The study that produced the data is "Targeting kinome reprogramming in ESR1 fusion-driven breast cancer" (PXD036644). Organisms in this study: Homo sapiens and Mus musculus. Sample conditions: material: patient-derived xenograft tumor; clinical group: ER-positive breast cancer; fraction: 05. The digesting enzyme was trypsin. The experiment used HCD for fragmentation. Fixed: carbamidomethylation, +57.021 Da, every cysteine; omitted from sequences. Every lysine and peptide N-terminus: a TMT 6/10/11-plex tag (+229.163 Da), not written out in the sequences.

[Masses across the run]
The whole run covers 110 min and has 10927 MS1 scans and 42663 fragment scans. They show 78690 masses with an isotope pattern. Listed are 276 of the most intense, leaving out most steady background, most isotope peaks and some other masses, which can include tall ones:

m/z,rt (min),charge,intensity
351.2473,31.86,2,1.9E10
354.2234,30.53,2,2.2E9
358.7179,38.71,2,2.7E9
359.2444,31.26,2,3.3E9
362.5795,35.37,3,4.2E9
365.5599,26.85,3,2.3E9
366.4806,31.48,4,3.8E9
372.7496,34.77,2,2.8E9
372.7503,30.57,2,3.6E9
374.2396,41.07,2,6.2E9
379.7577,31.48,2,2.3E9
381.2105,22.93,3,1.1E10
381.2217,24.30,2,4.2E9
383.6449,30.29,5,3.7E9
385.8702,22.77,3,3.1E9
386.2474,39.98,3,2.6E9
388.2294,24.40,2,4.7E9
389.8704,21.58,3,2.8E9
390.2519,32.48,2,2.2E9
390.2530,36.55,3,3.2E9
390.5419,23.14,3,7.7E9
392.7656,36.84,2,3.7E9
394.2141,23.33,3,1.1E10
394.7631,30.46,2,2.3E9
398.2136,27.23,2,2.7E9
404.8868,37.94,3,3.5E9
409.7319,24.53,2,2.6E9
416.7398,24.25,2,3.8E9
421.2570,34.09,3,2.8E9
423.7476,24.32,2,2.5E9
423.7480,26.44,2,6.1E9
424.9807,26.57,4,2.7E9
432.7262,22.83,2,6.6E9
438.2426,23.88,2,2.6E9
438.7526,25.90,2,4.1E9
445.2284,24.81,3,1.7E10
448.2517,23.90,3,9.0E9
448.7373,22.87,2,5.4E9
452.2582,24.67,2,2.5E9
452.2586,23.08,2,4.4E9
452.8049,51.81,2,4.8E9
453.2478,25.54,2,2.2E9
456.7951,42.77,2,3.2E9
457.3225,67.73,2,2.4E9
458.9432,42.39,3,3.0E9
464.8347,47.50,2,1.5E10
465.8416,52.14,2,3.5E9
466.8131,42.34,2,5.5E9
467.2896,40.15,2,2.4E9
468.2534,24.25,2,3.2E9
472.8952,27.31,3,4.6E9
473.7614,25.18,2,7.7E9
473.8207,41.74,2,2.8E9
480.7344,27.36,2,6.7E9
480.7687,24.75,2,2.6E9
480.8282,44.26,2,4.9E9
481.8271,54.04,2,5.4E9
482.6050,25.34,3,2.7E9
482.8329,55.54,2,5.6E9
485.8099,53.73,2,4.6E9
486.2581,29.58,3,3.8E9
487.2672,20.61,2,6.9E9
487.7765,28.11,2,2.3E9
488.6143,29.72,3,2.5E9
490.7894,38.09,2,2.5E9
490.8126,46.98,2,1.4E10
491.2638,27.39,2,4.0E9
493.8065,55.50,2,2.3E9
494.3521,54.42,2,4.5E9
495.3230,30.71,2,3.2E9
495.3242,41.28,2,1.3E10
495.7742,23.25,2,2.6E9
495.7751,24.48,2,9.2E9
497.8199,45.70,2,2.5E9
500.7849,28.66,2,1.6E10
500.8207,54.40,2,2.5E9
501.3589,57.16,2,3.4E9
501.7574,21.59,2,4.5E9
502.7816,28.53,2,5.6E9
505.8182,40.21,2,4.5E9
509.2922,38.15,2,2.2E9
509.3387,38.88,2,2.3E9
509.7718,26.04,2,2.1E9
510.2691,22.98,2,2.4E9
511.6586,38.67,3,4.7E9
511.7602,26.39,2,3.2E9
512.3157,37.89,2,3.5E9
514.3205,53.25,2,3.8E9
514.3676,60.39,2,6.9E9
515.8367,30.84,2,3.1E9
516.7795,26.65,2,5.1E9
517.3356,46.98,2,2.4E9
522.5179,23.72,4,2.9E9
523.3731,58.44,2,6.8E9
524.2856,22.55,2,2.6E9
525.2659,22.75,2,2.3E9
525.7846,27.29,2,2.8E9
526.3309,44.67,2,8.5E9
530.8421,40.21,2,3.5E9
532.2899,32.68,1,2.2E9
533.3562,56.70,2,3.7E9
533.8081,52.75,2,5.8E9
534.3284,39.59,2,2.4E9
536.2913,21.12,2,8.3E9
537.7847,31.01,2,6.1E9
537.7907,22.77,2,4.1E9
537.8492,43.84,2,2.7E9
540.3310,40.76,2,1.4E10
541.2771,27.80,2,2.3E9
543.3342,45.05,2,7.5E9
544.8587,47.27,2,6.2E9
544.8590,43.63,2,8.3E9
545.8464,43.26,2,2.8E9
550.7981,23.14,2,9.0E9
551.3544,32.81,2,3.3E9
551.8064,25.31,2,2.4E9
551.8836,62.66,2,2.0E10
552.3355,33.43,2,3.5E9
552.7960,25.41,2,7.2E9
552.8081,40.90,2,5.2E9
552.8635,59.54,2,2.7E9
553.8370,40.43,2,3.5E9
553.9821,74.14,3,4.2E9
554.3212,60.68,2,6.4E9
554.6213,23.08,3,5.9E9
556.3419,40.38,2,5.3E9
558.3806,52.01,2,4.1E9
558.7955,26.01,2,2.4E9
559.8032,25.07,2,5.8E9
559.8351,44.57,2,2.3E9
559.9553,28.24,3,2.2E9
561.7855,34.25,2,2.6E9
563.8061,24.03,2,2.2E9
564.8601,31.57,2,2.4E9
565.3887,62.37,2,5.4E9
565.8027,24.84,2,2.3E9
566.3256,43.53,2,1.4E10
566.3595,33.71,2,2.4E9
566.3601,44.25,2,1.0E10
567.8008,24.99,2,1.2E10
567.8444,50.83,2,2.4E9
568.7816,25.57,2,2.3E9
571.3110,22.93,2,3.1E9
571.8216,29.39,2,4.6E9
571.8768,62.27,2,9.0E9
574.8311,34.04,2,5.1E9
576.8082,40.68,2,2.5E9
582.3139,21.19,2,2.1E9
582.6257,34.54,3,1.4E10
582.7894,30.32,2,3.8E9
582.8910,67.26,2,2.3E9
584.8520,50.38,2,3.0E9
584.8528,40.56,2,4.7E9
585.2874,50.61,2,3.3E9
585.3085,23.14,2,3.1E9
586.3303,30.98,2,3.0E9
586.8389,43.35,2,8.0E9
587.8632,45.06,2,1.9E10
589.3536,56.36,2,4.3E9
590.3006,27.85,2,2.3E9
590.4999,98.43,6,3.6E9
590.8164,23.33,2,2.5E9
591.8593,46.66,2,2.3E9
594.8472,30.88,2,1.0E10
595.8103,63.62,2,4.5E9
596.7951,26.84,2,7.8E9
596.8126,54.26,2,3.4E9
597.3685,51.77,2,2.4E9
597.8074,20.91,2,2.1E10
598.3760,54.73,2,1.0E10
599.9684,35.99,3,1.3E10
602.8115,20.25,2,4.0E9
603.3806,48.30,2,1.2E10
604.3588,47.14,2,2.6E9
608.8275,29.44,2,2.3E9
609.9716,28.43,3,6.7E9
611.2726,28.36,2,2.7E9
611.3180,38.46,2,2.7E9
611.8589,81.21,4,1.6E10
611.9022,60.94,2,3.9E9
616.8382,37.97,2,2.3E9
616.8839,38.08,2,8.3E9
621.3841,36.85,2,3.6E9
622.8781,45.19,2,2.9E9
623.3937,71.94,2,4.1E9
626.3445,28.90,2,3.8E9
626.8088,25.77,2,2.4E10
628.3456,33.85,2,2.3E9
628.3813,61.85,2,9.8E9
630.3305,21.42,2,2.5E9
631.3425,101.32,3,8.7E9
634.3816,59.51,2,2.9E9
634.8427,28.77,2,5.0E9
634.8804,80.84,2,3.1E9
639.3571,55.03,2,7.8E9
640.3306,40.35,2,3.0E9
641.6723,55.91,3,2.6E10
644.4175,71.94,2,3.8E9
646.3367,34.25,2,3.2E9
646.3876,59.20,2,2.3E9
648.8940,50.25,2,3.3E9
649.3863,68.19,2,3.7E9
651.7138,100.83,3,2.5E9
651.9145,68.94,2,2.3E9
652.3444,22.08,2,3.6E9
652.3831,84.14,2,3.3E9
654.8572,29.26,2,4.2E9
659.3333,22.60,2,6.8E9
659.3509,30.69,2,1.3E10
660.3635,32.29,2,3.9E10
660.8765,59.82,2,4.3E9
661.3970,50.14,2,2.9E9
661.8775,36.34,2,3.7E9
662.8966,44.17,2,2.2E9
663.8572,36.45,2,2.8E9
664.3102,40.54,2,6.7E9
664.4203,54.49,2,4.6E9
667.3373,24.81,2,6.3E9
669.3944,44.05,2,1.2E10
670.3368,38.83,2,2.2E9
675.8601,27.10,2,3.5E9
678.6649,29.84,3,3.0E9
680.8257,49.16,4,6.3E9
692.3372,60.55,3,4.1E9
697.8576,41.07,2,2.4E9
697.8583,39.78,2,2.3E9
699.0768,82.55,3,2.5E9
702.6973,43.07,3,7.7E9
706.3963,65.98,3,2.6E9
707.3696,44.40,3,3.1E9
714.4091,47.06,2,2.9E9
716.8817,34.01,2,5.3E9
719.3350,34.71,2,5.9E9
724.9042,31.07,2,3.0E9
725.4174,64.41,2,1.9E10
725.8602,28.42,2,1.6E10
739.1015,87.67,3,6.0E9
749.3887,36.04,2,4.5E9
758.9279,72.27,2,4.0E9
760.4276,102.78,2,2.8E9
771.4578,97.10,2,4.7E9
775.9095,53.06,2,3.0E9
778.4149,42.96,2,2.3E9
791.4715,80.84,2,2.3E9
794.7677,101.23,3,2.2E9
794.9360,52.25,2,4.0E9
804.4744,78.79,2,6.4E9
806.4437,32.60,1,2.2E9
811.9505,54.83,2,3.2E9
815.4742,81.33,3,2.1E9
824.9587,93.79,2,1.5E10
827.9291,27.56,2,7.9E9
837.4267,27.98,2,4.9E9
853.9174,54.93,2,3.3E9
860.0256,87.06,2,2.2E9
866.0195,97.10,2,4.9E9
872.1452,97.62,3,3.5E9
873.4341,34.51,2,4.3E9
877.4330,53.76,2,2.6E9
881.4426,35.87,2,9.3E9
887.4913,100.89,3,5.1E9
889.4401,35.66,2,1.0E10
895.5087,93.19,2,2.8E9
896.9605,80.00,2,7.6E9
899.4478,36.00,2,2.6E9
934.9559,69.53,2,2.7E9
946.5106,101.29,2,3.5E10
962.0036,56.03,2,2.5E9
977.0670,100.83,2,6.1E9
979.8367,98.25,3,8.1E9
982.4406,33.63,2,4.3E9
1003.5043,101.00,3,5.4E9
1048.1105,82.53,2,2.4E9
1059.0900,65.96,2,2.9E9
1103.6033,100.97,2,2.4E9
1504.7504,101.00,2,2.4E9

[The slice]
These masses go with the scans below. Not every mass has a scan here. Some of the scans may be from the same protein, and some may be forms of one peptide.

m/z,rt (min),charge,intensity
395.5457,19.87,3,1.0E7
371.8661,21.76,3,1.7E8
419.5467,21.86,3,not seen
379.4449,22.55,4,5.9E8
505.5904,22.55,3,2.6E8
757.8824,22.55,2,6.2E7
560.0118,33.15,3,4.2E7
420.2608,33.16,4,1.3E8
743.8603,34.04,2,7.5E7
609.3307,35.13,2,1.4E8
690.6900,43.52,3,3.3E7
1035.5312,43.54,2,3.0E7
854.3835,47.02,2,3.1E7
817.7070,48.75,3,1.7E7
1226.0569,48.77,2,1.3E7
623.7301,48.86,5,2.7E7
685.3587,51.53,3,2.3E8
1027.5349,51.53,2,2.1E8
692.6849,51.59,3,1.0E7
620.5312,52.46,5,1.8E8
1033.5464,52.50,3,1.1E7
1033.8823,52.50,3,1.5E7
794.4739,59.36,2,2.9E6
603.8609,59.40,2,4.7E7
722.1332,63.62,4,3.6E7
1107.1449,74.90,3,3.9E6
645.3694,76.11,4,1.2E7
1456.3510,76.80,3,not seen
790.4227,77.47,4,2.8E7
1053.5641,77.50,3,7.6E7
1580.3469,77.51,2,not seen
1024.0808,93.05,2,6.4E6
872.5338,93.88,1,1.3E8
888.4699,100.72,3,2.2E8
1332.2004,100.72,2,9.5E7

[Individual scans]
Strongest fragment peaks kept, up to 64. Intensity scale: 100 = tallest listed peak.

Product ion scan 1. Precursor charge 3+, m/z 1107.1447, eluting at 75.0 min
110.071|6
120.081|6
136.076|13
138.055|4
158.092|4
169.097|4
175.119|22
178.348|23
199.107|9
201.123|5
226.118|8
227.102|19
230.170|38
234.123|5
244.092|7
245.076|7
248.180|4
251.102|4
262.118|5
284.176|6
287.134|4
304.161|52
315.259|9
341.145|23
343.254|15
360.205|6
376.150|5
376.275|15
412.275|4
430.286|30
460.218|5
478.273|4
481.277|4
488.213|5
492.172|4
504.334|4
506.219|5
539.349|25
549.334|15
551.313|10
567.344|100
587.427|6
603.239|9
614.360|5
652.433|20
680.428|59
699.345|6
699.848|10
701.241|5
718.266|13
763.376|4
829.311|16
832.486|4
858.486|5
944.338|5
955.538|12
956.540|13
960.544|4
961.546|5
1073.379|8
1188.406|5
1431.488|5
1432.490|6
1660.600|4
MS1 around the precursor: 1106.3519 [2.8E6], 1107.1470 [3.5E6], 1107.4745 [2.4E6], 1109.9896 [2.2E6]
Fragment assignments: y1 +R 175.119 | y2 +E 304.161 | y4 +SD 506.219 | y6 +CY 829.311 | y7 +D 944.338 | y8 +E 1073.379 | y9 +D 1188.406 | y11 +NE 1431.488 | b1 +I 343.254 | b2 +S 430.286 | b3 +H 567.344 | b3²⁺ 284.176 | b4 +I 680.428 | b10²⁺ 699.345 | y1-NH3 158.092 | y2-NH3 287.134 | y4-H2O 488.213 | b2-H2O 412.275 | b3-H2O 549.334 | a1 315.259 | a3 539.349 | a4 652.433 | internal PE-CO 199.107 | internal PE 227.102 | internal NF-CO 234.123 | internal EN 244.092 | internal ED 245.076 | internal YS 251.102 | internal NF 262.118 | internal PEN 341.145 | internal NFDD 492.172 | internal PENFD 603.239 | internal PENFDD 718.266 | imm(H) 110.071 | imm(F) 120.081 | imm(Y) 136.076 | cleaved tag 230.170 | b10²⁺+i 699.848 | y11+i 1432.490
Best match: ISHIPENFDDYVDINEDEDCYSDER with an M+1 precursor
Confidence: good
Source protein: Centrosome-associated protein 350 (CEP350, Q5VT06)

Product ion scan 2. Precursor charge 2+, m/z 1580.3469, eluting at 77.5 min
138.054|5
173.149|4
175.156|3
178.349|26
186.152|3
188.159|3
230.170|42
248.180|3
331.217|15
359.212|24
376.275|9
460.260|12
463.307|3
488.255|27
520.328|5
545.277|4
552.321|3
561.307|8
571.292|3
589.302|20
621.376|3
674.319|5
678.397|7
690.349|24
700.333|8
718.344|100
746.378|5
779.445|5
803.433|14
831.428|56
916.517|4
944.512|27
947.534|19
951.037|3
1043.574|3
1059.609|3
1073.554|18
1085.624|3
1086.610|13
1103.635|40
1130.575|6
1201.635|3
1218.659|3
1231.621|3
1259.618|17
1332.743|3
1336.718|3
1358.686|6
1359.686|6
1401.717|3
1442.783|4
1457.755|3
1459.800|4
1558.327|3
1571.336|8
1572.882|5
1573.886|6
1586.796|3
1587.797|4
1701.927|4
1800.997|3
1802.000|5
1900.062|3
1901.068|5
Fragment assignments: y1 +K 376.275 | y2 +S 463.307 | y3 +G 520.328 | y4 +T 621.376 | y5 +G 678.397 | y6 +T 779.445 | y8 +PA 947.534 | y9 +R 1103.635 | y10 +D 1218.659 | y12 +QI 1459.800 | y13 +I 1572.882 | y14 +E 1701.927 | y15 +V 1800.997 | y16 +V 1900.062 | y18²⁺ +GE 1043.574 | b1 +E 359.212 | b2 +E 488.255 | b3 +T 589.302 | b4 +E 718.344 | b5 +I 831.428 | b6 +I 944.512 | b7 +E 1073.554 | b8 +G 1130.575 | b9 +E 1259.618 | b10 +V 1358.686 | b11 +V 1457.755 | b12 +E 1586.796 | y9-H2O 1085.624 | y9-NH3 1086.610 | y10-NH3 1201.635 | y12-NH3 1442.783 | b3-H2O 571.292 | b4-H2O 700.333 | a1 331.217 | a2 460.260 | a3 561.307 | a4 690.349 | a5 803.433 | a6 916.517 | a9 1231.621 | p-NH3²⁺ 1571.336 | cleaved tag 230.170 | b10+i 1359.686 | y13+i 1573.886 | b12+i 1587.797 | y15+i 1802.000 | y16+i 1901.068
Best match: EETEIIEGEVVEIQIDRPATGTGSK with an M+1 precursor
Confidence: firm
Source protein: RuvB-like 2 (RUVBL2, Q9Y230)

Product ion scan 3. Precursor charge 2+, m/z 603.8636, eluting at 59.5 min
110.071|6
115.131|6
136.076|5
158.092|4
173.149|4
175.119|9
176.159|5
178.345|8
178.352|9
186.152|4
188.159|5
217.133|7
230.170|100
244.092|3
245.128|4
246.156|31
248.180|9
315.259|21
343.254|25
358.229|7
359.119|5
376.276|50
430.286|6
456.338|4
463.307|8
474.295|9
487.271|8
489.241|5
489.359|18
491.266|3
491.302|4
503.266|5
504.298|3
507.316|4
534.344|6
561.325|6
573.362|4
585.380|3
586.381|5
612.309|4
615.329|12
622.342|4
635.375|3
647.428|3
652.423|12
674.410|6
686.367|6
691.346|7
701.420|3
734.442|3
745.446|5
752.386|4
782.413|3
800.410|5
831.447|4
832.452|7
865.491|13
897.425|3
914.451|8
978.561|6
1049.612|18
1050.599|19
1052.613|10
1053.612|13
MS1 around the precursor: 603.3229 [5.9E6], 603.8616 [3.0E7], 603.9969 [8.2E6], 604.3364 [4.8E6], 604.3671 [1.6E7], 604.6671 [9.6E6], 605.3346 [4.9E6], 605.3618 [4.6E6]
Fragment assignments: y1 +K 376.276 | y2 +S 463.307 | y3 +A 534.344 | b1 +L 343.254 | b2 +L 456.338 | a1 315.259 | cleaved tag 230.170
Best match: LLGCASK
Confidence: fair
Source protein: Centrosome-associated protein 350 (CEP350, Q5VT06), if the peptide is right

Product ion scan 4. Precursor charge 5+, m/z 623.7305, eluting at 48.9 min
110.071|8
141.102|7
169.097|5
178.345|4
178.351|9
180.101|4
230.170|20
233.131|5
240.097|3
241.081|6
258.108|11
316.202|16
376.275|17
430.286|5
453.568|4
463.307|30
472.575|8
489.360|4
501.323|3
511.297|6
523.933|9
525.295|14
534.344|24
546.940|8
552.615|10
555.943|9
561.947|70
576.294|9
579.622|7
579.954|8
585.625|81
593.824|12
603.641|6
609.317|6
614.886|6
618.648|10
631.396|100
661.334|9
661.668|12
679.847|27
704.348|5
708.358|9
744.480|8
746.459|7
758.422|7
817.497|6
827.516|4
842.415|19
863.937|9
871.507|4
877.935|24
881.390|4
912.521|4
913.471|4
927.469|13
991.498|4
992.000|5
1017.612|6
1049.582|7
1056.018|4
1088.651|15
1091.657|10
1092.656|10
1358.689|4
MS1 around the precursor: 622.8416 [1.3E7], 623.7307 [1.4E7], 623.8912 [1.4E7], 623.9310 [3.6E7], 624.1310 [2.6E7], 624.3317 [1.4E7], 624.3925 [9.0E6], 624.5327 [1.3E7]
Fragment assignments: y1 +K 376.275 | y2 +S 463.307 | y3 +A 534.344 | y4 +P 631.396 | y4²⁺ 316.202 | y5 +I 744.480 | b7 912.521 | b8 +H 1049.582 | b8²⁺ 525.295 | b9²⁺ +H 593.824 | b11 +GD 1358.689 | b11²⁺ 679.847 | b11³⁺ 453.568 | b12²⁺ +G 708.358 | b12³⁺ 472.575 | b14³⁺ +PG 523.933 | b15²⁺ +N 842.415 | b15³⁺ 561.947 | b16²⁺ +A 877.935 | b16³⁺ 585.625 | b17²⁺ +V 927.469 | b17³⁺ 618.648 | b18²⁺ +Q 991.498 | b18³⁺ 661.334 | b19²⁺ +E 1056.018 | b19³⁺ 704.348 | y6-CH4SO 827.516 | internal PA-CO 141.102 | internal PA 169.097 | internal QE-H2O 240.097 | internal QE 258.108 | imm(H) 110.071 | cleaved tag 230.170 | b18³⁺+i 661.668 | b18²⁺+i 992.000
Best match: GRPAPGFHHGDGPGNAVQEIM[+15.9949]IPASK
Confidence: firm
Source protein: Far upstream element-binding protein 1 (FUBP1, Q96AE4)

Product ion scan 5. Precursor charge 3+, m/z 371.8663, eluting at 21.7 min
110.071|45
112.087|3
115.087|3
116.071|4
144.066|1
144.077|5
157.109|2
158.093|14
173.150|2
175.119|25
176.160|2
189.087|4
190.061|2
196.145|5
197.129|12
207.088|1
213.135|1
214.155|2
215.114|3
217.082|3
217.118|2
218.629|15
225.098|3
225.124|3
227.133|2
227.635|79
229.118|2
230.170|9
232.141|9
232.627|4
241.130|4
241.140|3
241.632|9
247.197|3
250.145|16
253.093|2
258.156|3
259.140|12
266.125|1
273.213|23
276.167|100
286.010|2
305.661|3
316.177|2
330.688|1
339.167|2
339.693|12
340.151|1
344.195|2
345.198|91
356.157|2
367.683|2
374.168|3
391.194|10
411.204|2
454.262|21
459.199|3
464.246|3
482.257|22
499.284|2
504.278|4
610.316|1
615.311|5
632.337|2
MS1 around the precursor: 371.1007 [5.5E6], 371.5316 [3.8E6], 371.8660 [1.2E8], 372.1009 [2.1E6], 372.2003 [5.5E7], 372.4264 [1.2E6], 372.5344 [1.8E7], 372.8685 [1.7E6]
Fragment assignments: y1 +R 175.119 | y2 +T 276.167 | y3 +D 391.194 | y4 +L 504.278 | y5 +Q 632.337 | b1 +D 345.198 | b2 +H 482.257 | b2²⁺ 241.632 | b3 +Q 610.316 | b3²⁺ 305.661 | y1-H2O 157.109 | y1-NH3 158.093 | y2-H2O 258.156 | y2-NH3 259.140 | y3-NH3 374.168 | y5-NH3 615.311 | b2-H2O 464.246 | b2-H2O²⁺ 232.627 | b5-NH3²⁺ 411.204 | a2 454.262 | internal DT-CO 189.087 | internal DT 217.082 | internal LD 229.118 | internal HQ 266.125 | imm(H) 110.071 | imm(R-NH3) 112.087 | cleaved tag 230.170
Best match: DHQLDTR
Confidence: firm
Source protein: Probable bifunctional dTTP/UTP pyrophosphatase/methyltransferase protein (ASMTL, O95671)

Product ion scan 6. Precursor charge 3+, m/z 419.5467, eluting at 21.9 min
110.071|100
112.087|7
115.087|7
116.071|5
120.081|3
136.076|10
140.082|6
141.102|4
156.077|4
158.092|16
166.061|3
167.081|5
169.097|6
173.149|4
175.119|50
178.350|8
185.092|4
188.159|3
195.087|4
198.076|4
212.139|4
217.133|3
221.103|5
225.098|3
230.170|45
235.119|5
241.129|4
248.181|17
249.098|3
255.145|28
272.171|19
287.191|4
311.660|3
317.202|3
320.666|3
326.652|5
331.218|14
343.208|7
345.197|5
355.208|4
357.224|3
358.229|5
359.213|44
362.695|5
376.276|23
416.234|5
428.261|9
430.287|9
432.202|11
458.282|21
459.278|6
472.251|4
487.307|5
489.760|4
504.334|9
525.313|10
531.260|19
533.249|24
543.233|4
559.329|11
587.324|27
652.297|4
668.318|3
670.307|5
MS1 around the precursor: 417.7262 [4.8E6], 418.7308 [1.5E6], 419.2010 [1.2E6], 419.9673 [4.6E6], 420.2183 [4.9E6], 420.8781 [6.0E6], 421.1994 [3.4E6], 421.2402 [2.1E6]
Fragment assignments: y1 +R 175.119 | y2 +P 272.171 | y3 +C 432.202 | y4 +T 533.249 | y5 +H 670.307 | b1 +E 359.213 | b2 +V 458.282 | b3 +E 587.324 | b4²⁺ +H 362.695 | y1-NH3 158.092 | y2-NH3 255.145 | y5-H2O 652.297 | y5-H2O²⁺ 326.652 | a1 331.218 | a2 430.287 | a3 559.329 | imm(H) 110.071 | imm(R-NH3) 112.087 | cleaved tag 230.170
Best match: EVEHTCPR
Confidence: firm
Source protein: 3'-5' exoribonuclease HELZ2 (Helz2, E9QAM5, Mus musculus)

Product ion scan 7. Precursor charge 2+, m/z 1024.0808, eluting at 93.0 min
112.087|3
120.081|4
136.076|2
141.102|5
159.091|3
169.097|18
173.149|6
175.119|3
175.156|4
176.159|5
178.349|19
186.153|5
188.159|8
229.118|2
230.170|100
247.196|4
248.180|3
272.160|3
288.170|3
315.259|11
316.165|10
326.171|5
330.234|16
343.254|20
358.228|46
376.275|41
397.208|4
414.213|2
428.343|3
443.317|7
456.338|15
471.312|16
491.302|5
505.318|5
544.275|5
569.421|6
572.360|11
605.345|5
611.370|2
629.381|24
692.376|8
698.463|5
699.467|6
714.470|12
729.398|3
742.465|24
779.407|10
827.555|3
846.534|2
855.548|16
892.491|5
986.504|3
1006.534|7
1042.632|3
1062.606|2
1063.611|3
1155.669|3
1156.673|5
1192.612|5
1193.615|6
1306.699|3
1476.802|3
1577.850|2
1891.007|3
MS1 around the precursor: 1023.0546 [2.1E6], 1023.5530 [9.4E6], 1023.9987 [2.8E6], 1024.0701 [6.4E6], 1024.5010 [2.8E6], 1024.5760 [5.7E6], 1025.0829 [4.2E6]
Fragment assignments: y1 +K 376.275 | y2 +D 491.302 | y3 +N 605.345 | y4 +S 692.376 | y5 +S 779.407 | y6 +L 892.491 | y7 +N 1006.534 | y8 +W 1192.612 | b1 +Q 358.228 | b2 +I 471.312 | b3 +T 572.360 | b4 +G 629.381 | b5 +L 742.465 | b6 +L 855.548 | b8 +WN 1155.669 | y11-H2O²⁺ 729.398 | b4-H2O 611.370 | a1 330.234 | a2 443.317 | a5 714.470 | a6 827.555 | internal ITG 272.160 | internal LWN 414.213 | imm(W) 159.091 | cleaved tag 230.170 | y8+i 1193.615
Best match: QITGLLWNLSSNDK
Confidence: firm
Source protein: Isoform 1 of Plakophilin-2 (PKP2, Q99959-2)

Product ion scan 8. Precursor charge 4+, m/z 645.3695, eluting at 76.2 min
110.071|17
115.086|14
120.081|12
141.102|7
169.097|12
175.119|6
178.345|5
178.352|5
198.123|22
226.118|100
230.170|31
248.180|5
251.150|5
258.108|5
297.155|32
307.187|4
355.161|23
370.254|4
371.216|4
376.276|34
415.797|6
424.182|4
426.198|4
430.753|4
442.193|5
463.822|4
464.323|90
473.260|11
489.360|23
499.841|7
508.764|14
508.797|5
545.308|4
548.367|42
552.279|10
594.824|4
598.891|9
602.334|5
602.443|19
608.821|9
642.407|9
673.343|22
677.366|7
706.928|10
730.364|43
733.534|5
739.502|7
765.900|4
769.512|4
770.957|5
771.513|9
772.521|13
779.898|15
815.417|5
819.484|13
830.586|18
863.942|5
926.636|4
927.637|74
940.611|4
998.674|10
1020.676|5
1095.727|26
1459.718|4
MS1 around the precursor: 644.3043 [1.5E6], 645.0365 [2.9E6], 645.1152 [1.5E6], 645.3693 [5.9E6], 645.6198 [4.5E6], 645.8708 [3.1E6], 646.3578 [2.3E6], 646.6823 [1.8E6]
Fragment assignments: y1 +K 376.276 | y2 +L 489.360 | y3 +L 602.443 | y4 +H 739.502 | y4²⁺ 370.254 | y7 +PAL 1020.676 | b7²⁺ 508.764 | b8²⁺ +S 552.279 | b9²⁺ +L 608.821 | b10²⁺ +E 673.343 | b11 +N 1459.718 | b11²⁺ 730.364 | b12²⁺ +V 779.898 | b14²⁺ +PA 863.942 | imm(H) 110.071 | cleaved tag 230.170
Best match: IREESGDSLENVPALHLLK
Confidence: firm
Source protein: Centrosome-associated protein 350 (CEP350, Q5VT06)

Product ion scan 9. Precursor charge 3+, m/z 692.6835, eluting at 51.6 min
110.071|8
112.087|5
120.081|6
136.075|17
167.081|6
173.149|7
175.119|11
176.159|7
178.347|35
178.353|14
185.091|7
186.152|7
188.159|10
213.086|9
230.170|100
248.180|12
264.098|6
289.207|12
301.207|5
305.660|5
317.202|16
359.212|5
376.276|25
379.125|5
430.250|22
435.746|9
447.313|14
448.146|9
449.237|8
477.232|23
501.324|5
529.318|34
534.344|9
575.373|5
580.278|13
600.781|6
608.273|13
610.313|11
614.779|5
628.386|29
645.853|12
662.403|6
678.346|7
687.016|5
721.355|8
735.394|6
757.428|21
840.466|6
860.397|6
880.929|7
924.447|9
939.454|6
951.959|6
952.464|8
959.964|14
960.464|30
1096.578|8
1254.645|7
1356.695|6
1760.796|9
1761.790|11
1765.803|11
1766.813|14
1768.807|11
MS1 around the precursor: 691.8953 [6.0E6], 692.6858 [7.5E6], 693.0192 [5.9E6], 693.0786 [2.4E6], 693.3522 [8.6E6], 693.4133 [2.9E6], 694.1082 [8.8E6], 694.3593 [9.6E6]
Fragment assignments: y1 +K 376.276 | y2 +A 447.313 | y3 +S 534.344 | y4 +Q 662.403 | y8 1096.578 | y10 +GT 1254.645 | y11²⁺ +T 678.346 | b1 +S 317.202 | b2 +C 477.232 | b3 +M 608.273 | b4 +L 721.355 | a1 289.207 | a2 449.237 | a3 580.278 | p-NH3³⁺ 687.016 | cleaved tag 230.170
Best match: SCMLTGTPESVQSAK and a sodium ion in place of a proton (+21.982 Da), position not fixed by the fragments
Confidence: good
Source protein: Far upstream element-binding protein 1 (FUBP1, Q96AE4)

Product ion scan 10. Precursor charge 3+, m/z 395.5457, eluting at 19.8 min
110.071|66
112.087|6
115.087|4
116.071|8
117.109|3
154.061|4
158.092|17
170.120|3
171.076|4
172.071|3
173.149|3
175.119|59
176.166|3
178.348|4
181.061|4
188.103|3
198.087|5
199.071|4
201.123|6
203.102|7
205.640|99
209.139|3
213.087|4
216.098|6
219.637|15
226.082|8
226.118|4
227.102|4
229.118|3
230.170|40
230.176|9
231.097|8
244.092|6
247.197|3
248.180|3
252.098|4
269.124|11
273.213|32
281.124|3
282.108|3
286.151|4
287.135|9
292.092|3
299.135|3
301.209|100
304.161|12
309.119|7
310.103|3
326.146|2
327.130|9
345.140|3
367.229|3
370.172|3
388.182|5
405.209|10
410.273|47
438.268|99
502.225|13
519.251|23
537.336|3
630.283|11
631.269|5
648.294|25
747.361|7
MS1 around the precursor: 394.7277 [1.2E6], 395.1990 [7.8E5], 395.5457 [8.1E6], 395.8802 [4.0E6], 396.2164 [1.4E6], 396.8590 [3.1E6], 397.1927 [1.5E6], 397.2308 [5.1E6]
Fragment assignments: y1 +R 175.119 | y2 +E 304.161 | y3 +T 405.209 | y4 +N 519.251 | y5 +E 648.294 | y6 +V 747.361 | b1 +A 301.209 | b2 +H 438.268 | b2²⁺ 219.637 | b3 +V 537.336 | y1-NH3 158.092 | y2-H2O 286.151 | y2-NH3 287.135 | y3-NH3 388.182 | y4-NH3 502.225 | y5-H2O 630.283 | y5-NH3 631.269 | a1 273.213 | a2 410.273 | internal NT-CO 188.103 | internal NT-H2O 198.087 | internal VE-CO 201.123 | internal TE-CO 203.102 | internal TE-H2O 213.087 | internal NT 216.098 | internal EN-H2O 226.082 | internal VE 229.118 | internal TE 231.097 | internal EN 244.092 | internal ENT-H2O 327.130 | internal ENT 345.140 | imm(H) 110.071 | imm(R-NH3) 112.087 | cleaved tag 230.170
Best match: AHVENTER
Confidence: firm
Source protein: Laminin subunit gamma-1 (LAMC1, P11047)

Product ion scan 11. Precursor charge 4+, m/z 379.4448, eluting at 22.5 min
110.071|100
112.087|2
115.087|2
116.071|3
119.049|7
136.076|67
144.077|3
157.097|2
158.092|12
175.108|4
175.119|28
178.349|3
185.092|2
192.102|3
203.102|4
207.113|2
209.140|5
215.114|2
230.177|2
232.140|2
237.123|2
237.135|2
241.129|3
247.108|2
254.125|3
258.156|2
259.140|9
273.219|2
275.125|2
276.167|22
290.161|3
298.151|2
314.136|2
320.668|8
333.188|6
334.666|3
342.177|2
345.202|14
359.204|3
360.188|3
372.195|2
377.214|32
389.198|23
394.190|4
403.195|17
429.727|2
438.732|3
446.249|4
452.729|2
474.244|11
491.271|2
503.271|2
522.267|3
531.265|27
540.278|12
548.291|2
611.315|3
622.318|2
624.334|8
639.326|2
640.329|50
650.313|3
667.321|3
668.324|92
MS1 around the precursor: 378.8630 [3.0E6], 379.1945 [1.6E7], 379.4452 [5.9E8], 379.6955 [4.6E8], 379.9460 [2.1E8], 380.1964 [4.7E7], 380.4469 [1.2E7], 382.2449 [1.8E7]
Fragment assignments: y1 +R 175.119 | y2 +T 276.167 | y3 +T 377.214 | y4 +Y 540.278 | y5 +A 611.315 | b1 +D 345.202 | b2 +E 474.244 | b3 +G 531.265 | b4 +H 668.324 | b4²⁺ 334.666 | b5²⁺ +H 403.195 | b6²⁺ +V 452.729 | y1-NH3 158.092 | y2-H2O 258.156 | y2-NH3 259.140 | y3-H2O 359.204 | y3-NH3 360.188 | y4-H2O 522.267 | b4-H2O 650.313 | b5-H2O²⁺ 394.190 | a2 446.249 | a3 503.271 | a4 640.329 | internal TT-CO 175.108 | internal TT-H2O 185.092 | internal TT 203.102 | internal HV-CO 209.140 | internal HV 237.135 | internal HH 275.125 | imm(H) 110.071 | imm(R-NH3) 112.087 | imm(Y) 136.076
Best match: DEGHHVAYTTR
Confidence: firm
Source protein: Mucin-2 (MUC2, Q02817)

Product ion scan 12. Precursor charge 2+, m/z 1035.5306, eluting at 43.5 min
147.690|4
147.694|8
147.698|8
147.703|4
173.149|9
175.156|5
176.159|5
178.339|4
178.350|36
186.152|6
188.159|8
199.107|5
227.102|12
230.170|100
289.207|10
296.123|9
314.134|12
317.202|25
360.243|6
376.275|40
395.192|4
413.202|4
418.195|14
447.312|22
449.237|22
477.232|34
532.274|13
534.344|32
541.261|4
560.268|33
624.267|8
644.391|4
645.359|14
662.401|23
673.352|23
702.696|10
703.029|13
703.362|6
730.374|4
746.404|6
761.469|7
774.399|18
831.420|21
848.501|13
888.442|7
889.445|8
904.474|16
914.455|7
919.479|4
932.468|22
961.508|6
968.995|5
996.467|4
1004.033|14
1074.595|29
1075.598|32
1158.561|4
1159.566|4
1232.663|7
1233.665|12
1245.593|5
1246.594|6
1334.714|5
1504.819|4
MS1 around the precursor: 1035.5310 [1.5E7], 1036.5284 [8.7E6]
Relative to scan 9, the neutral mass is about 5.98 Da lighter. Recurring here: that scan's b1, b2, y1, y2, y3 and y4.
Fragment assignments: y1 +K 376.275 | y2 +A 447.312 | y3 +S 534.344 | y4 +Q 662.401 | y5 +V 761.469 | y6 +S 848.501 | y8 +PE 1074.595 | y10 +GT 1232.663 | b1 +S 317.202 | b2 +C 477.232 | b3 +M[+15.9949] 624.267 | b7 996.467 | y4-H2O 644.391 | b3-CH4SO 560.268 | b4-CH4SO 673.352 | b5-CH4SO 774.399 | b6-CH4SO 831.420 | b7-CH4SO 932.468 | b9-CH4SO 1158.561 | b10-CH4SO 1245.593 | a1 289.207 | a2 449.237 | internal PES-H2O 296.123 | internal PES 314.134 | internal PESV 413.202 | internal PESVQ 541.261 | cleaved tag 230.170 | y8+i 1075.598 | b9-CH4SO+i 1159.566 | b10-CH4SO+i 1246.594
Best match: SCM[+15.9949]LTGTPESVQSAK
Confidence: firm
Source protein: Far upstream element-binding protein 1 (FUBP1, Q96AE4)

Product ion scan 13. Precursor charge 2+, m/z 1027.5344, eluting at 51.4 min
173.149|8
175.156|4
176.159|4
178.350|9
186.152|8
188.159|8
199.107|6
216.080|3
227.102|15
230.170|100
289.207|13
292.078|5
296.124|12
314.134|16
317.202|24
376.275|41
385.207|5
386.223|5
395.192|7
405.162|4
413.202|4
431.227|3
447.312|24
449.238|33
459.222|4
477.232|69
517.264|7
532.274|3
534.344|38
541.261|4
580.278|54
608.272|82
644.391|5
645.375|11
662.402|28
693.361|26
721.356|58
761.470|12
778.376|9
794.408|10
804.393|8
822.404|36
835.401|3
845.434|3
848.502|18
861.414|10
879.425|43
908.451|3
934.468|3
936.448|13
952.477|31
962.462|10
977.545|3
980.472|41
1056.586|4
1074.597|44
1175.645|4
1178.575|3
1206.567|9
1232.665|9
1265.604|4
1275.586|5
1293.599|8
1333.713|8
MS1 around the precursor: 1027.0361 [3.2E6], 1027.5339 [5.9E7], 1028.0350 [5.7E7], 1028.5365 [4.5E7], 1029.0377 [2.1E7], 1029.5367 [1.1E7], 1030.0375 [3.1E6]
Against scan 12, the neutral mass is about 15.99 Da lighter. Recurring here: that scan's y1, y2, y3, y4, y5, y6, y8 and y10. Shifted by that mass: scan 12's b3 to 608.272, b7 to 980.472.
Fragment assignments: y1 +K 376.275 | y2 +A 447.312 | y3 +S 534.344 | y4 +Q 662.402 | y5 +V 761.470 | y6 +S 848.502 | y7 +E 977.545 | y8 +P 1074.597 | y9 +T 1175.645 | y10 +G 1232.665 | y11 +T 1333.713 | b1 +S 317.202 | b2 +C 477.232 | b3 +M 608.272 | b4 +L 721.356 | b5 +T 822.404 | b6 +G 879.425 | b7 +T 980.472 | b9 +PE 1206.567 | b10 +S 1293.599 | y4-H2O 644.391 | y4-NH3 645.375 | y8-H2O 1056.586 | b2-H2O 459.222 | b5-H2O 804.393 | b6-H2O 861.414 | b7-H2O 962.462 | b10-H2O 1275.586 | a1 289.207 | a2 449.238 | a3 580.278 | a4 693.361 | a5 794.408 | a7 952.477 | a9 1178.575 | a10 1265.604 | internal TP 199.107 | internal PE 227.102 | internal CM 292.078 | internal PES-H2O 296.124 | internal PES 314.134 | internal CML 405.162 | internal PESV 413.202 | internal PESVQ 541.261 | cleaved tag 230.170
Best match: SCMLTGTPESVQSAK
Confidence: firm
Source protein: Far upstream element-binding protein 1 (FUBP1, Q96AE4)

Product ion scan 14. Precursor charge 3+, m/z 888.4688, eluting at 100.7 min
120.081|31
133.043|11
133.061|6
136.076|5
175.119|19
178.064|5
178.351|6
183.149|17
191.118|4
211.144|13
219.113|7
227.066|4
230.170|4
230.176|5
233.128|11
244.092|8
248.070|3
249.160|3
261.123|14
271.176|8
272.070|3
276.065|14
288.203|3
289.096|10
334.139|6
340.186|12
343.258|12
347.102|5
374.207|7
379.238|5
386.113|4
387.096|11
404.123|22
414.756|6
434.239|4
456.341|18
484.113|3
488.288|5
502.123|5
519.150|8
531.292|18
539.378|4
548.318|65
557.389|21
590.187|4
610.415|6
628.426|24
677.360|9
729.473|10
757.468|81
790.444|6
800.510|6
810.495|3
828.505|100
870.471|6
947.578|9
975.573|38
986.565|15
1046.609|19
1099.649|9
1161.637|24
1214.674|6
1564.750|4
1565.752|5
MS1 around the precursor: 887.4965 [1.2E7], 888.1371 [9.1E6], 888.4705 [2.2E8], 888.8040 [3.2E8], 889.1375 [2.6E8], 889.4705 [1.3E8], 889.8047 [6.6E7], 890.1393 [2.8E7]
Fragment assignments: y1 +R 175.119 | y2 +L 288.203 | y4 +PY 548.318 | y5 +E 677.360 | y6 +L 790.444 | y8 +VP 986.565 | y9 +L 1099.649 | y10 +D 1214.674 | b1 +L 343.258 | b2 +L 456.341 | b3 +T 557.389 | b4 +A 628.426 | b5 +E 757.468 | b6 +A 828.505 | b7 +F 975.573 | b8 +A 1046.609 | b9 +D 1161.637 | b12 +CQD 1564.750 | y2-NH3 271.176 | y3-NH3 434.239 | y4-NH3 531.292 | y7-NH3 870.471 | b3-H2O 539.378 | b4-H2O 610.415 | b6-H2O 810.495 | a5 729.473 | a6 800.510 | a7 947.578 | internal PL-CO 183.149 | internal AF-CO 191.118 | internal PL 211.144 | internal AF 219.113 | internal PY-CO 233.128 | internal QD 244.092 | internal DC-CO 248.070 | internal PY 261.123 | internal DC 276.065 | internal CQ 289.096 | internal FAD 334.139 | internal PLE 340.186 | internal ADC 347.102 | internal PYL 374.207 | internal DCQ 404.123 | internal DCQD 519.150 | imm(F) 120.081 | imm(C(cam)) 133.043 | imm(Y) 136.076 | cleaved tag 230.170 | b12+i 1565.752
Best match: LLTAEAFADCQDLVPLEPYLR
Confidence: firm
Source protein: Mucin-2 (MUC2, Q02817)

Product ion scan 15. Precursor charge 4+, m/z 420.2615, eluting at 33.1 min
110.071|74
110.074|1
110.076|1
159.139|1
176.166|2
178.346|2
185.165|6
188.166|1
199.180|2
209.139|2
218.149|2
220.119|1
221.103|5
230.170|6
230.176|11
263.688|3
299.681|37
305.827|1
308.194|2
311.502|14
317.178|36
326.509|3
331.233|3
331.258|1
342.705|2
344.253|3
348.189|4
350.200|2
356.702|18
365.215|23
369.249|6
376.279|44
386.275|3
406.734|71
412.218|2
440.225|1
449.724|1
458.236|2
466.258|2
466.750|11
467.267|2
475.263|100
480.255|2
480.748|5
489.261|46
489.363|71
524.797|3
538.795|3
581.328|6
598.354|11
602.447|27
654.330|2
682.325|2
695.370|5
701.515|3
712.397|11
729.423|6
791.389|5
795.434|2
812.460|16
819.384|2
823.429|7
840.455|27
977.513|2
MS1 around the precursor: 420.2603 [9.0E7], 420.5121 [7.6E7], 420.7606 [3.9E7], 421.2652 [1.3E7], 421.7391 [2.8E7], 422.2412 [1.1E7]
Fragment assignments: y1 +K 376.279 | y2 +L 489.363 | y3 +I 602.447 | y4 +V 701.515 | b1 +R 386.275 | b3 +PD 598.354 | b3²⁺ 299.681 | b4 +N 712.397 | b4²⁺ 356.702 | b5 +Q 840.455 | b6 +H 977.513 | b6²⁺ 489.261 | b6³⁺ 326.509 | b7²⁺ +V 538.795 | b3-NH3 581.328 | b4-NH3 695.370 | b4-NH3²⁺ 348.189 | b5-NH3 823.429 | b5-NH3²⁺ 412.218 | b6-H2O²⁺ 480.255 | b6-NH3²⁺ 480.748 | a5 812.460 | imm(H) 110.071 | cleaved tag 230.170
Best match: RPDNQHVILK
Confidence: good
Source protein: Mucin-2 (MUC2, Q02817)

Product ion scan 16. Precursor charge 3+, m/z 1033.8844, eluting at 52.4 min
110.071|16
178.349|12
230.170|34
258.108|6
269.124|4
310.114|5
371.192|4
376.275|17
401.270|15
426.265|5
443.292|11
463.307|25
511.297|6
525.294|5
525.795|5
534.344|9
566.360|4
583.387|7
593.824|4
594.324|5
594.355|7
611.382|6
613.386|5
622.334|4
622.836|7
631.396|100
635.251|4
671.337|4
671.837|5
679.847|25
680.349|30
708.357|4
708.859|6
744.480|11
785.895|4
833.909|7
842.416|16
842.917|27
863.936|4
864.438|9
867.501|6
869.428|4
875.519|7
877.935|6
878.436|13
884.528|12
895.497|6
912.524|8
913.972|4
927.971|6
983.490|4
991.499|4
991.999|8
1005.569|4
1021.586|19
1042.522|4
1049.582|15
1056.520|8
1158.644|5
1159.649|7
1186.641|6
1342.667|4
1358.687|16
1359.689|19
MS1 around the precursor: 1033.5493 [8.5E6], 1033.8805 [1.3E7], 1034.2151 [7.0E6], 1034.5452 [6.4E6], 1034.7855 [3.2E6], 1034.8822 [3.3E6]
Fragment assignments: y1 +K 376.275 | y2 +S 463.307 | y3 +A 534.344 | y4 +P 631.396 | y5 +I 744.480 | y6 +M 875.519 | b2 +GR 443.292 | b4 +PA 611.382 | b7 +PGF 912.524 | b8 +H 1049.582 | b8²⁺ 525.294 | b9 +H 1186.641 | b9²⁺ 593.824 | b10²⁺ +G 622.334 | b11 +D 1358.687 | b11²⁺ 679.847 | b12²⁺ +G 708.357 | b15²⁺ +PGN 842.416 | b16²⁺ +A 877.935 | b18²⁺ +VQ 991.499 | y4-H2O 613.386 | b2-NH3 426.265 | b4-NH3 594.355 | b7-NH3 895.497 | b11-NH3²⁺ 671.337 | b15-NH3²⁺ 833.909 | b16-NH3²⁺ 869.428 | a4 583.387 | a7 884.528 | a8 1021.586 | a9 1158.644 | internal QE 258.108 | internal PGN 269.124 | internal HGD 310.114 | internal QEI 371.192 | imm(H) 110.071 | cleaved tag 230.170 | b8²⁺+i 525.795 | b9²⁺+i 594.324 | b10²⁺+i 622.836 | b11-NH3²⁺+i 671.837 | b11²⁺+i 680.349 | b12²⁺+i 708.859 | b15²⁺+i 842.917 | b16²⁺+i 878.436 | b18²⁺+i 991.999 | a9+i 1159.649 | b11+i 1359.689
Best match: GRPAPGFHHGDGPGNAVQEIMIPASK with an M+1 precursor
Confidence: good
Source protein: Far upstream element-binding protein 1 (FUBP1, Q96AE4)

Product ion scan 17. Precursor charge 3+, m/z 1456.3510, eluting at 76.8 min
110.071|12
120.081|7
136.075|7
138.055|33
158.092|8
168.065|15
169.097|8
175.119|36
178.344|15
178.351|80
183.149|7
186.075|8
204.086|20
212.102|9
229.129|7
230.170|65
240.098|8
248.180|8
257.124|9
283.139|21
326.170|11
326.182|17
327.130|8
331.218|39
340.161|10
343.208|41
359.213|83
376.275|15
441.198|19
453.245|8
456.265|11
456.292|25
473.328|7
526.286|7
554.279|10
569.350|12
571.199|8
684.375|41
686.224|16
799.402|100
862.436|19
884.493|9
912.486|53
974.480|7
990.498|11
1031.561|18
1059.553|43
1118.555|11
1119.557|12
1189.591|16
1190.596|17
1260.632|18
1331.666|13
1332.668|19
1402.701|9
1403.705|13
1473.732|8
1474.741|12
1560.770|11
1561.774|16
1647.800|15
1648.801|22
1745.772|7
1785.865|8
Fragment assignments: y1 +R 175.119 | y3 +PA 343.208 | y4 +I 456.292 | y8 862.436 | y9 +Q 990.498 | y10 +Q 1118.555 | y11 +A 1189.591 | y12 +A 1260.632 | y13 +A 1331.666 | y14 +A 1402.701 | y15 +A 1473.732 | y16 +S 1560.770 | y17 +S 1647.800 | b1 +E 359.213 | b2 +P 456.265 | b3 +L 569.350 | b4 +D 684.375 | b5 +D 799.402 | b6 +L 912.486 | b7 +F 1059.553 | y1-NH3 158.092 | y2-NH3 229.129 | y3-NH3 326.182 | a1 331.218 | a6 884.493 | a7 1031.561 | internal PA 169.097 | internal PN 212.102 | internal QQ 257.124 | internal PGQ 283.139 | internal PLD 326.170 | internal PND 327.130 | internal PGQG 340.161 | internal PLDD 441.198 | internal PGQGI 453.245 | internal PLDDL 554.279 | internal PNDED 571.199 | internal PNDEDD 686.224 | imm(H) 110.071 | imm(F) 120.081 | imm(Y) 136.075 | cleaved tag 230.170 | y10+i 1119.557 | y11+i 1190.596 | y13+i 1332.668 | y14+i 1403.705 | y15+i 1474.741 | y16+i 1561.774 | y17+i 1648.801
Best match: EPLDDLFPNDEDDPGQGIQQQHSSAAAAAQQGGYEIPAR with an M+2 precursor
Confidence: tentative
Other possibilities: EPLDDLFPN[+0.9840]DEDDPGQGIQQQHSSAAAAAQQGGYEIPAR with an M+1 precursor - speculative
Source protein: Kinesin light chain 1 (KLC1, Q07866), if the peptide is right

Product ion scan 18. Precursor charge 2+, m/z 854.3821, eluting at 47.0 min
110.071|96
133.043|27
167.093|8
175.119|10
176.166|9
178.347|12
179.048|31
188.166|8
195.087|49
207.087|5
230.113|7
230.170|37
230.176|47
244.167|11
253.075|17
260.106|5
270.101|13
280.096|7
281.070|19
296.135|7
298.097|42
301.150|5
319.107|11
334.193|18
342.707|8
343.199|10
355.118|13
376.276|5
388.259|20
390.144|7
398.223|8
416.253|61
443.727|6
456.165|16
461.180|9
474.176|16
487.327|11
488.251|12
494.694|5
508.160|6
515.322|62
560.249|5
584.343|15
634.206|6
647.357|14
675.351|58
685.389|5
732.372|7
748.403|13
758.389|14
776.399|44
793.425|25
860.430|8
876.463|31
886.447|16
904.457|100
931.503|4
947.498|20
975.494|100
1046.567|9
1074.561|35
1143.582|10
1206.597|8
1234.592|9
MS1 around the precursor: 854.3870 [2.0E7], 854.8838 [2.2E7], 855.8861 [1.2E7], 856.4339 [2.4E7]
Fragment assignments: y1 +C 179.048 | y2 +T 280.096 | y4 +HG 474.176 | y5 +C 634.206 | b1 +W 416.253 | b2 +V 515.322 | b3 +C 675.351 | b4 +T 776.399 | b5 +Q 904.457 | b6 +A 975.494 | b7 +V 1074.561 | b8 +C 1234.592 | y3-H2O 319.107 | y4-H2O 456.165 | b4-H2O 758.389 | b5-H2O 886.447 | a1 388.259 | a2 487.327 | a3 647.357 | a4 748.403 | a5 876.463 | a6 947.498 | a7 1046.567 | a8 1206.597 | internal HG-CO 167.093 | internal HG 195.087 | internal TQ 230.113 | internal VC 260.106 | internal CH-CO 270.101 | internal HGT 296.135 | internal CH 298.097 | internal TQA 301.150 | internal CHG 355.118 | internal CTQ 390.144 | internal CTQA 461.180 | imm(H) 110.071 | imm(C(cam)) 133.043 | cleaved tag 230.170
Best match: WVCTQAVCHGTC
Confidence: firm
Source protein: Mucin-2 (MUC2, Q02817)

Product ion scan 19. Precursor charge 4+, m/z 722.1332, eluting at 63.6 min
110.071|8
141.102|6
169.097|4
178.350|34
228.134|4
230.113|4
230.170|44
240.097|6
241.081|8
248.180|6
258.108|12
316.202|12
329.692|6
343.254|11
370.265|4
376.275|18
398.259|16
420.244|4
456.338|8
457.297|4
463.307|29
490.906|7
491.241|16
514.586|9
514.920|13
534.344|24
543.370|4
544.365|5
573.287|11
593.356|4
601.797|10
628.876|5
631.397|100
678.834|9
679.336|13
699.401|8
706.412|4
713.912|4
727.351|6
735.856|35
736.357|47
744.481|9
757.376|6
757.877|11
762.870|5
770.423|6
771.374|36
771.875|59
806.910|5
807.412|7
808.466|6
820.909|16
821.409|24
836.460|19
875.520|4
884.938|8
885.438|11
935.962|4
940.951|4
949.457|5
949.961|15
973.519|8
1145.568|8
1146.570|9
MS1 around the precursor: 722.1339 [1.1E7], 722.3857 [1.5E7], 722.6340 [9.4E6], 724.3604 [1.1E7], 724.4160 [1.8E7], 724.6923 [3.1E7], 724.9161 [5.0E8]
Against scan 4, this peptide measures about 229.11 Da lighter. Shared peaks include that scan's y1, y2, y3, y4, y4²⁺ and y5.
Fragment assignments: y1 +K 376.275 | y2 +S 463.307 | y3 +A 534.344 | y4 +P 631.397 | y4²⁺ 316.202 | y5 +I 744.481 | y6 +M 875.520 | b2 +PA 398.259 | b5 +PGF 699.401 | b6 +H 836.460 | b7 +H 973.519 | b9 +GD 1145.568 | b9²⁺ 573.287 | b10²⁺ +G 601.797 | b12²⁺ +PG 678.834 | b13²⁺ +N 735.856 | b13³⁺ 490.906 | b14²⁺ +A 771.374 | b14³⁺ 514.586 | b15²⁺ +V 820.909 | b16²⁺ +Q 884.938 | b17²⁺ +E 949.457 | b17-NH3²⁺ 940.951 | a2 370.265 | a6 808.466 | internal AP-CO 141.102 | internal AP 169.097 | internal VQ 228.134 | internal QE-CO 230.113 | internal QE-H2O 240.097 | internal QE 258.108 | imm(H) 110.071 | cleaved tag 230.170 | b14³⁺+i 514.920 | b12²⁺+i 679.336 | b13²⁺+i 736.357 | b14²⁺+i 771.875 | b15²⁺+i 821.409 | b16²⁺+i 885.438 | b9+i 1146.570
Best match: PAPGFHHGDGPGNAVQEIMIPASK
Confidence: firm
Source protein: Far upstream element-binding protein 1 (FUBP1, Q96AE4)

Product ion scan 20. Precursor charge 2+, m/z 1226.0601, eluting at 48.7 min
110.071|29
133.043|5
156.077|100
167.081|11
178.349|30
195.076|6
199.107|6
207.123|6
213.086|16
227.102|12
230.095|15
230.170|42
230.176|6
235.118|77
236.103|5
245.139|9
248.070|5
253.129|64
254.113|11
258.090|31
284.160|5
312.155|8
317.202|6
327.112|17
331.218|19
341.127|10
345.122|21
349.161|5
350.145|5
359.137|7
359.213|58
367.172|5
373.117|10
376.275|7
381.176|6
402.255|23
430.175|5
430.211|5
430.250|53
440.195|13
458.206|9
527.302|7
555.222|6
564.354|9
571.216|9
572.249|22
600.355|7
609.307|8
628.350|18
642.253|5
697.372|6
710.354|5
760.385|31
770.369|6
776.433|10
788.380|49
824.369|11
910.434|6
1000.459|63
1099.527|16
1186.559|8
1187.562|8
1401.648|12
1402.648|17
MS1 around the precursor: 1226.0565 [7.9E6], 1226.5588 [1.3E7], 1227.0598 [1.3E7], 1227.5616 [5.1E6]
Fragment assignments: y1 +H 156.077 | y2 +P 253.129 | y3 +N 367.172 | y7 824.369 | b1 +E 359.213 | b2 +A 430.250 | b3 +P 527.302 | b4 +T 628.350 | b5 +C 788.380 | b7 +PD 1000.459 | b8 +V 1099.527 | b9 +S 1186.559 | b11 +TN 1401.648 | y2-H2O 235.118 | y3-H2O 349.161 | y3-NH3 350.145 | b5-H2O 770.369 | a1 331.218 | a2 402.255 | a4 600.355 | a5 760.385 | internal PT 199.107 | internal PD 213.086 | internal PE 227.102 | internal CP-CO 230.095 | internal CS 248.070 | internal CP 258.090 | internal PDV 312.155 | internal PCS-H2O 327.112 | internal PTC-H2O 341.127 | internal PCS 345.122 | internal PTC 359.137 | internal CPD 373.117 | internal APTC 430.175 | internal PCSL 458.206 | internal PTCPD 571.216 | internal PCSLN 572.249 | imm(H) 110.071 | imm(C(cam)) 133.043 | cleaved tag 230.170 | b9+i 1187.562 | b11+i 1402.648
Best match: EAPTCPDVSTNPEPCSLNPH
Confidence: firm
Source protein: Mucin-2 (MUC2, Q02817)

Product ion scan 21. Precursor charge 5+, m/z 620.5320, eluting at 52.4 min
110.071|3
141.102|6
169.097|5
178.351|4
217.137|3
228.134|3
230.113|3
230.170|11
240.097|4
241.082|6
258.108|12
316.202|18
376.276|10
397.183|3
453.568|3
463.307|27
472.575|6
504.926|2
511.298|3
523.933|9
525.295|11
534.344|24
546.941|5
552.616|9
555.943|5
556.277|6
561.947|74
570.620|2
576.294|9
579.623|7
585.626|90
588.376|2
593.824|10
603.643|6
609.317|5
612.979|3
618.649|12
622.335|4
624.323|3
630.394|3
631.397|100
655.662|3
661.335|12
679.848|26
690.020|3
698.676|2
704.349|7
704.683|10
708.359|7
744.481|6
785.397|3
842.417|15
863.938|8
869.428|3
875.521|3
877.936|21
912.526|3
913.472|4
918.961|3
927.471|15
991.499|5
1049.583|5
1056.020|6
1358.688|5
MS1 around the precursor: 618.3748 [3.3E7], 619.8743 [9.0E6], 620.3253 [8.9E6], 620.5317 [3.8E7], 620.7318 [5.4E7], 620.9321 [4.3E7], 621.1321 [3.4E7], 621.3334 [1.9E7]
Against scan 4, this peptide measures about 15.99 Da lighter. The peaks in common include that scan's b19²⁺, b19³⁺, y1, y2, y3, y4, y4²⁺ and y5.
Fragment assignments: y1 +K 376.276 | y2 +S 463.307 | y3 +A 534.344 | y4 +P 631.397 | y4²⁺ 316.202 | y5 +I 744.481 | y6 +M 875.521 | b7 912.526 | b8 +H 1049.583 | b8²⁺ 525.295 | b9²⁺ +H 593.824 | b10²⁺ +G 622.335 | b11 +D 1358.688 | b11²⁺ 679.848 | b11³⁺ 453.568 | b12²⁺ +G 708.359 | b12³⁺ 472.575 | b13³⁺ +P 504.926 | b14²⁺ +G 785.397 | b14³⁺ 523.933 | b15²⁺ +N 842.417 | b15³⁺ 561.947 | b16²⁺ +A 877.936 | b16³⁺ 585.626 | b17²⁺ +V 927.471 | b17³⁺ 618.649 | b18²⁺ +Q 991.499 | b18³⁺ 661.335 | b19²⁺ +E 1056.020 | b19³⁺ 704.349 | b16-NH3²⁺ 869.428 | b17-NH3²⁺ 918.961 | internal PA-CO 141.102 | internal PA 169.097 | internal VQ 228.134 | internal QE-CO 230.113 | internal QE-H2O 240.097 | internal QE 258.108 | imm(H) 110.071 | cleaved tag 230.170 | b19³⁺+i 704.683
Best match: GRPAPGFHHGDGPGNAVQEIMIPASK
Confidence: firm
Source protein: Far upstream element-binding protein 1 (FUBP1, Q96AE4)

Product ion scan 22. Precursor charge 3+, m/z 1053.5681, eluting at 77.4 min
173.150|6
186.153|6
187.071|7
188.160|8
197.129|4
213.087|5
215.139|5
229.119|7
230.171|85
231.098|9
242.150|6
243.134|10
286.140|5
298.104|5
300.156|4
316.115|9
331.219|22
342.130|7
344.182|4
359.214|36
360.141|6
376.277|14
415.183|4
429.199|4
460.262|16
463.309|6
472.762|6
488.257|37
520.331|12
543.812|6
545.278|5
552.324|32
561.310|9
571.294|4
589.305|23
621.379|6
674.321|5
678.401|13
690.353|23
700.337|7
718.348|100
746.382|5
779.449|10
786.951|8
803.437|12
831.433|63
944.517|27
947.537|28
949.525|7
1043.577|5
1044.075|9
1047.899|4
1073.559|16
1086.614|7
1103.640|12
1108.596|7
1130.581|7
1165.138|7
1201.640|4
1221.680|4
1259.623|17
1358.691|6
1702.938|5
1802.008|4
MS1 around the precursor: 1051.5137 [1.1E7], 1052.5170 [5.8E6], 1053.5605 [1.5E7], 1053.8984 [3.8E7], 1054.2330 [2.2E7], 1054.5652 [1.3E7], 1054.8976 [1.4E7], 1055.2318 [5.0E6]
Fragment assignments: y1 +K 376.277 | y2 +S 463.309 | y3 +G 520.331 | y4 +T 621.379 | y5 +G 678.401 | y6 +T 779.449 | y8 +PA 947.537 | y9 +R 1103.640 | y9²⁺ 552.324 | y13²⁺ 786.951 | y18²⁺ 1043.577 | b1 +E 359.214 | b2 +E 488.257 | b3 +T 589.305 | b4 +E 718.348 | b5 +I 831.433 | b6 +I 944.517 | b7 +E 1073.559 | b8 +G 1130.581 | b9 +E 1259.623 | b10 +V 1358.691 | y9-NH3 1086.614 | y9-NH3²⁺ 543.812 | y10-NH3 1201.640 | b3-H2O 571.294 | b4-H2O 700.337 | a1 331.219 | a2 460.262 | a3 561.310 | a4 690.353 | a5 803.437 | p-NH3³⁺ 1047.899 | internal EG 187.071 | internal ET-H2O 213.087 | internal EI-CO 215.139 | internal EV 229.119 | internal ET 231.098 | internal IQ 242.150 | internal EI 243.134 | internal GEV 286.140 | internal EGE-H2O 298.104 | internal IEG 300.156 | internal EGE 316.115 | internal ETE-H2O 342.130 | internal TEI 344.182 | internal ETE 360.141 | internal EGEV 415.183 | internal IEGE 429.199 | cleaved tag 230.171 | y18²⁺+i 1044.075
Best match: EETEIIEGEVVEIQIDRPATGTGSK
Confidence: firm
Source protein: RuvB-like 2 (RUVBL2, Q9Y230)

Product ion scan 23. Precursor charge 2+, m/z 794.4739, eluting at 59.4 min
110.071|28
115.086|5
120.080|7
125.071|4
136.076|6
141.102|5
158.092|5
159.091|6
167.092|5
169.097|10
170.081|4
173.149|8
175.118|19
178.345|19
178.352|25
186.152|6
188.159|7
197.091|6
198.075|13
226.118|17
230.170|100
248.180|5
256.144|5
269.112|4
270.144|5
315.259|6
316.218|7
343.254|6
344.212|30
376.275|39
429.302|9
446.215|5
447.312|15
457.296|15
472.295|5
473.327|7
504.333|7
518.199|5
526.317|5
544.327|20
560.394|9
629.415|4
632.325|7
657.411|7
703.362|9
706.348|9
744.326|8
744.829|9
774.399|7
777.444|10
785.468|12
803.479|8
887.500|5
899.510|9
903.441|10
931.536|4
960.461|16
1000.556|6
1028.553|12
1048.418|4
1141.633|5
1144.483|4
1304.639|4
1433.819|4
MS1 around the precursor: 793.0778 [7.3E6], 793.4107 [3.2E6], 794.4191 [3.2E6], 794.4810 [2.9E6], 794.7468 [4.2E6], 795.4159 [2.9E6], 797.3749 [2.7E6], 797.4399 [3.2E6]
Fragment assignments: y1 +K 376.275 | y2 +A 447.312 | y3 +I 560.394 | y5 +NE 803.479 | y6 +Q 931.536 | b1 +N 344.212 | b2 +L 457.296 | b3 +S 544.327 | b4 +L 657.411 | b5 +Q 785.468 | b6 +N 899.510 | b7 +E 1028.553 | b8 +I 1141.633 | b3-H2O 526.317 | a1 316.218 | a2 429.302 | a4 629.415 | a7 1000.556 | cleaved tag 230.170
Best match: NLSLQNEIAK
Confidence: firm
Source protein: Isoform 1 of Plakophilin-2 (PKP2, Q99959-2) (or a close relative)

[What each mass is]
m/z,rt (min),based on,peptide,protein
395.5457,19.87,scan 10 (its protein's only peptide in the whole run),AHVENTER,LAMC1 (rests on one peptide)
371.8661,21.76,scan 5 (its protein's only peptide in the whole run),DHQLDTR,ASMTL (rests on one peptide)
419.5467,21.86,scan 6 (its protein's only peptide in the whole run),EVEHTCPR,Helz2 (rests on one peptide)
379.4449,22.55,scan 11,DEGHHVAYTTR,MUC2
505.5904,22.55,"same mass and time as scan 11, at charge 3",DEGHHVAYTTR,MUC2
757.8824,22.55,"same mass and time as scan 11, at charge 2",DEGHHVAYTTR,MUC2
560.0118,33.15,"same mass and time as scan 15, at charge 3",RPDNQHVILK,MUC2
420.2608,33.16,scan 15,RPDNQHVILK,MUC2
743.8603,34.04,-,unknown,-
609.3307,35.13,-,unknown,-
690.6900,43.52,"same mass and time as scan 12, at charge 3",SCM[+15.9949]LTGTPESVQSAK,FUBP1
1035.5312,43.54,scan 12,SCM[+15.9949]LTGTPESVQSAK,FUBP1
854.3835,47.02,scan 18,WVCTQAVCHGTC,MUC2
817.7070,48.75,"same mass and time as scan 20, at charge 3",EAPTCPDVSTNPEPCSLNPH,MUC2
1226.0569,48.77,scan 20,EAPTCPDVSTNPEPCSLNPH,MUC2
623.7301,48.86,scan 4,GRPAPGFHHGDGPGNAVQEIM[+15.9949]IPASK,FUBP1
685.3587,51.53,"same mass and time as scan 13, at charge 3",SCMLTGTPESVQSAK,FUBP1
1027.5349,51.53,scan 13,SCMLTGTPESVQSAK,FUBP1
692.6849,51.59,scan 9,SCMLTGTPESVQSAK + a sodium ion in place of a proton (+21.982 Da) (site open),FUBP1
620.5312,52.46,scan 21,GRPAPGFHHGDGPGNAVQEIMIPASK,FUBP1
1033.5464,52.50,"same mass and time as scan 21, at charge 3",GRPAPGFHHGDGPGNAVQEIMIPASK,FUBP1
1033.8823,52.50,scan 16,GRPAPGFHHGDGPGNAVQEIMIPASK with an M+1 precursor,FUBP1
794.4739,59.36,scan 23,NLSLQNEIAK,PKP2 (or a close relative)
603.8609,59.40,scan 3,LLGCASK (uncertain),"CEP350, if the peptide is right"
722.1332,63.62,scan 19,PAPGFHHGDGPGNAVQEIMIPASK,FUBP1
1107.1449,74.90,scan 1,ISHIPENFDDYVDINEDEDCYSDER with an M+1 precursor,CEP350
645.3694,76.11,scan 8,IREESGDSLENVPALHLLK,CEP350
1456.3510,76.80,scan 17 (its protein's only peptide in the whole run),EPLDDLFPNDEDDPGQGIQQQHSSAAAAAQQGGYEIPAR with an M+2 precursor (uncertain),"KLC1, if the peptide is right (rests on one peptide)"
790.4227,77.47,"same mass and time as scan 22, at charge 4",EETEIIEGEVVEIQIDRPATGTGSK,RUVBL2
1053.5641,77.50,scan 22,EETEIIEGEVVEIQIDRPATGTGSK,RUVBL2
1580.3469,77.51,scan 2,EETEIIEGEVVEIQIDRPATGTGSK with an M+1 precursor,RUVBL2
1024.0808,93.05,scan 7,QITGLLWNLSSNDK,PKP2
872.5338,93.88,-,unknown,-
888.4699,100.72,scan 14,LLTAEAFADCQDLVPLEPYLR,MUC2
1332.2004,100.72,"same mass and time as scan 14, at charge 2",LLTAEAFADCQDLVPLEPYLR,MUC2

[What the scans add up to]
- Scans 1 and 8: 2 peptides of Centrosome-associated protein 350 (CEP350, Q5VT06). These scans cover residues 2215-2233 and 2563-2587 of its 3117 residues. Scan 3 may belong here too.
- Scans 4, 9, 12, 13, 16, 19 and 21: 3 peptides of Far upstream element-binding protein 1 (FUBP1, Q96AE4). These scans cover residues 147-161 and 171-196 of its 644 residues.
- Scans 7 and 23: 2 peptides of Isoform 1 of Plakophilin-2 (PKP2, Q99959-2). These scans cover residues 457-470 and 715-724 of its 837 residues. 1 of the peptides could also come from a close relative.
- Scans 11, 14, 15, 18 and 20: 5 peptides of Mucin-2 (MUC2, Q02817). These scans cover residues 228-248, 849-860, 942-952, 1023-1042 and 5109-5118 of its 5289 residues.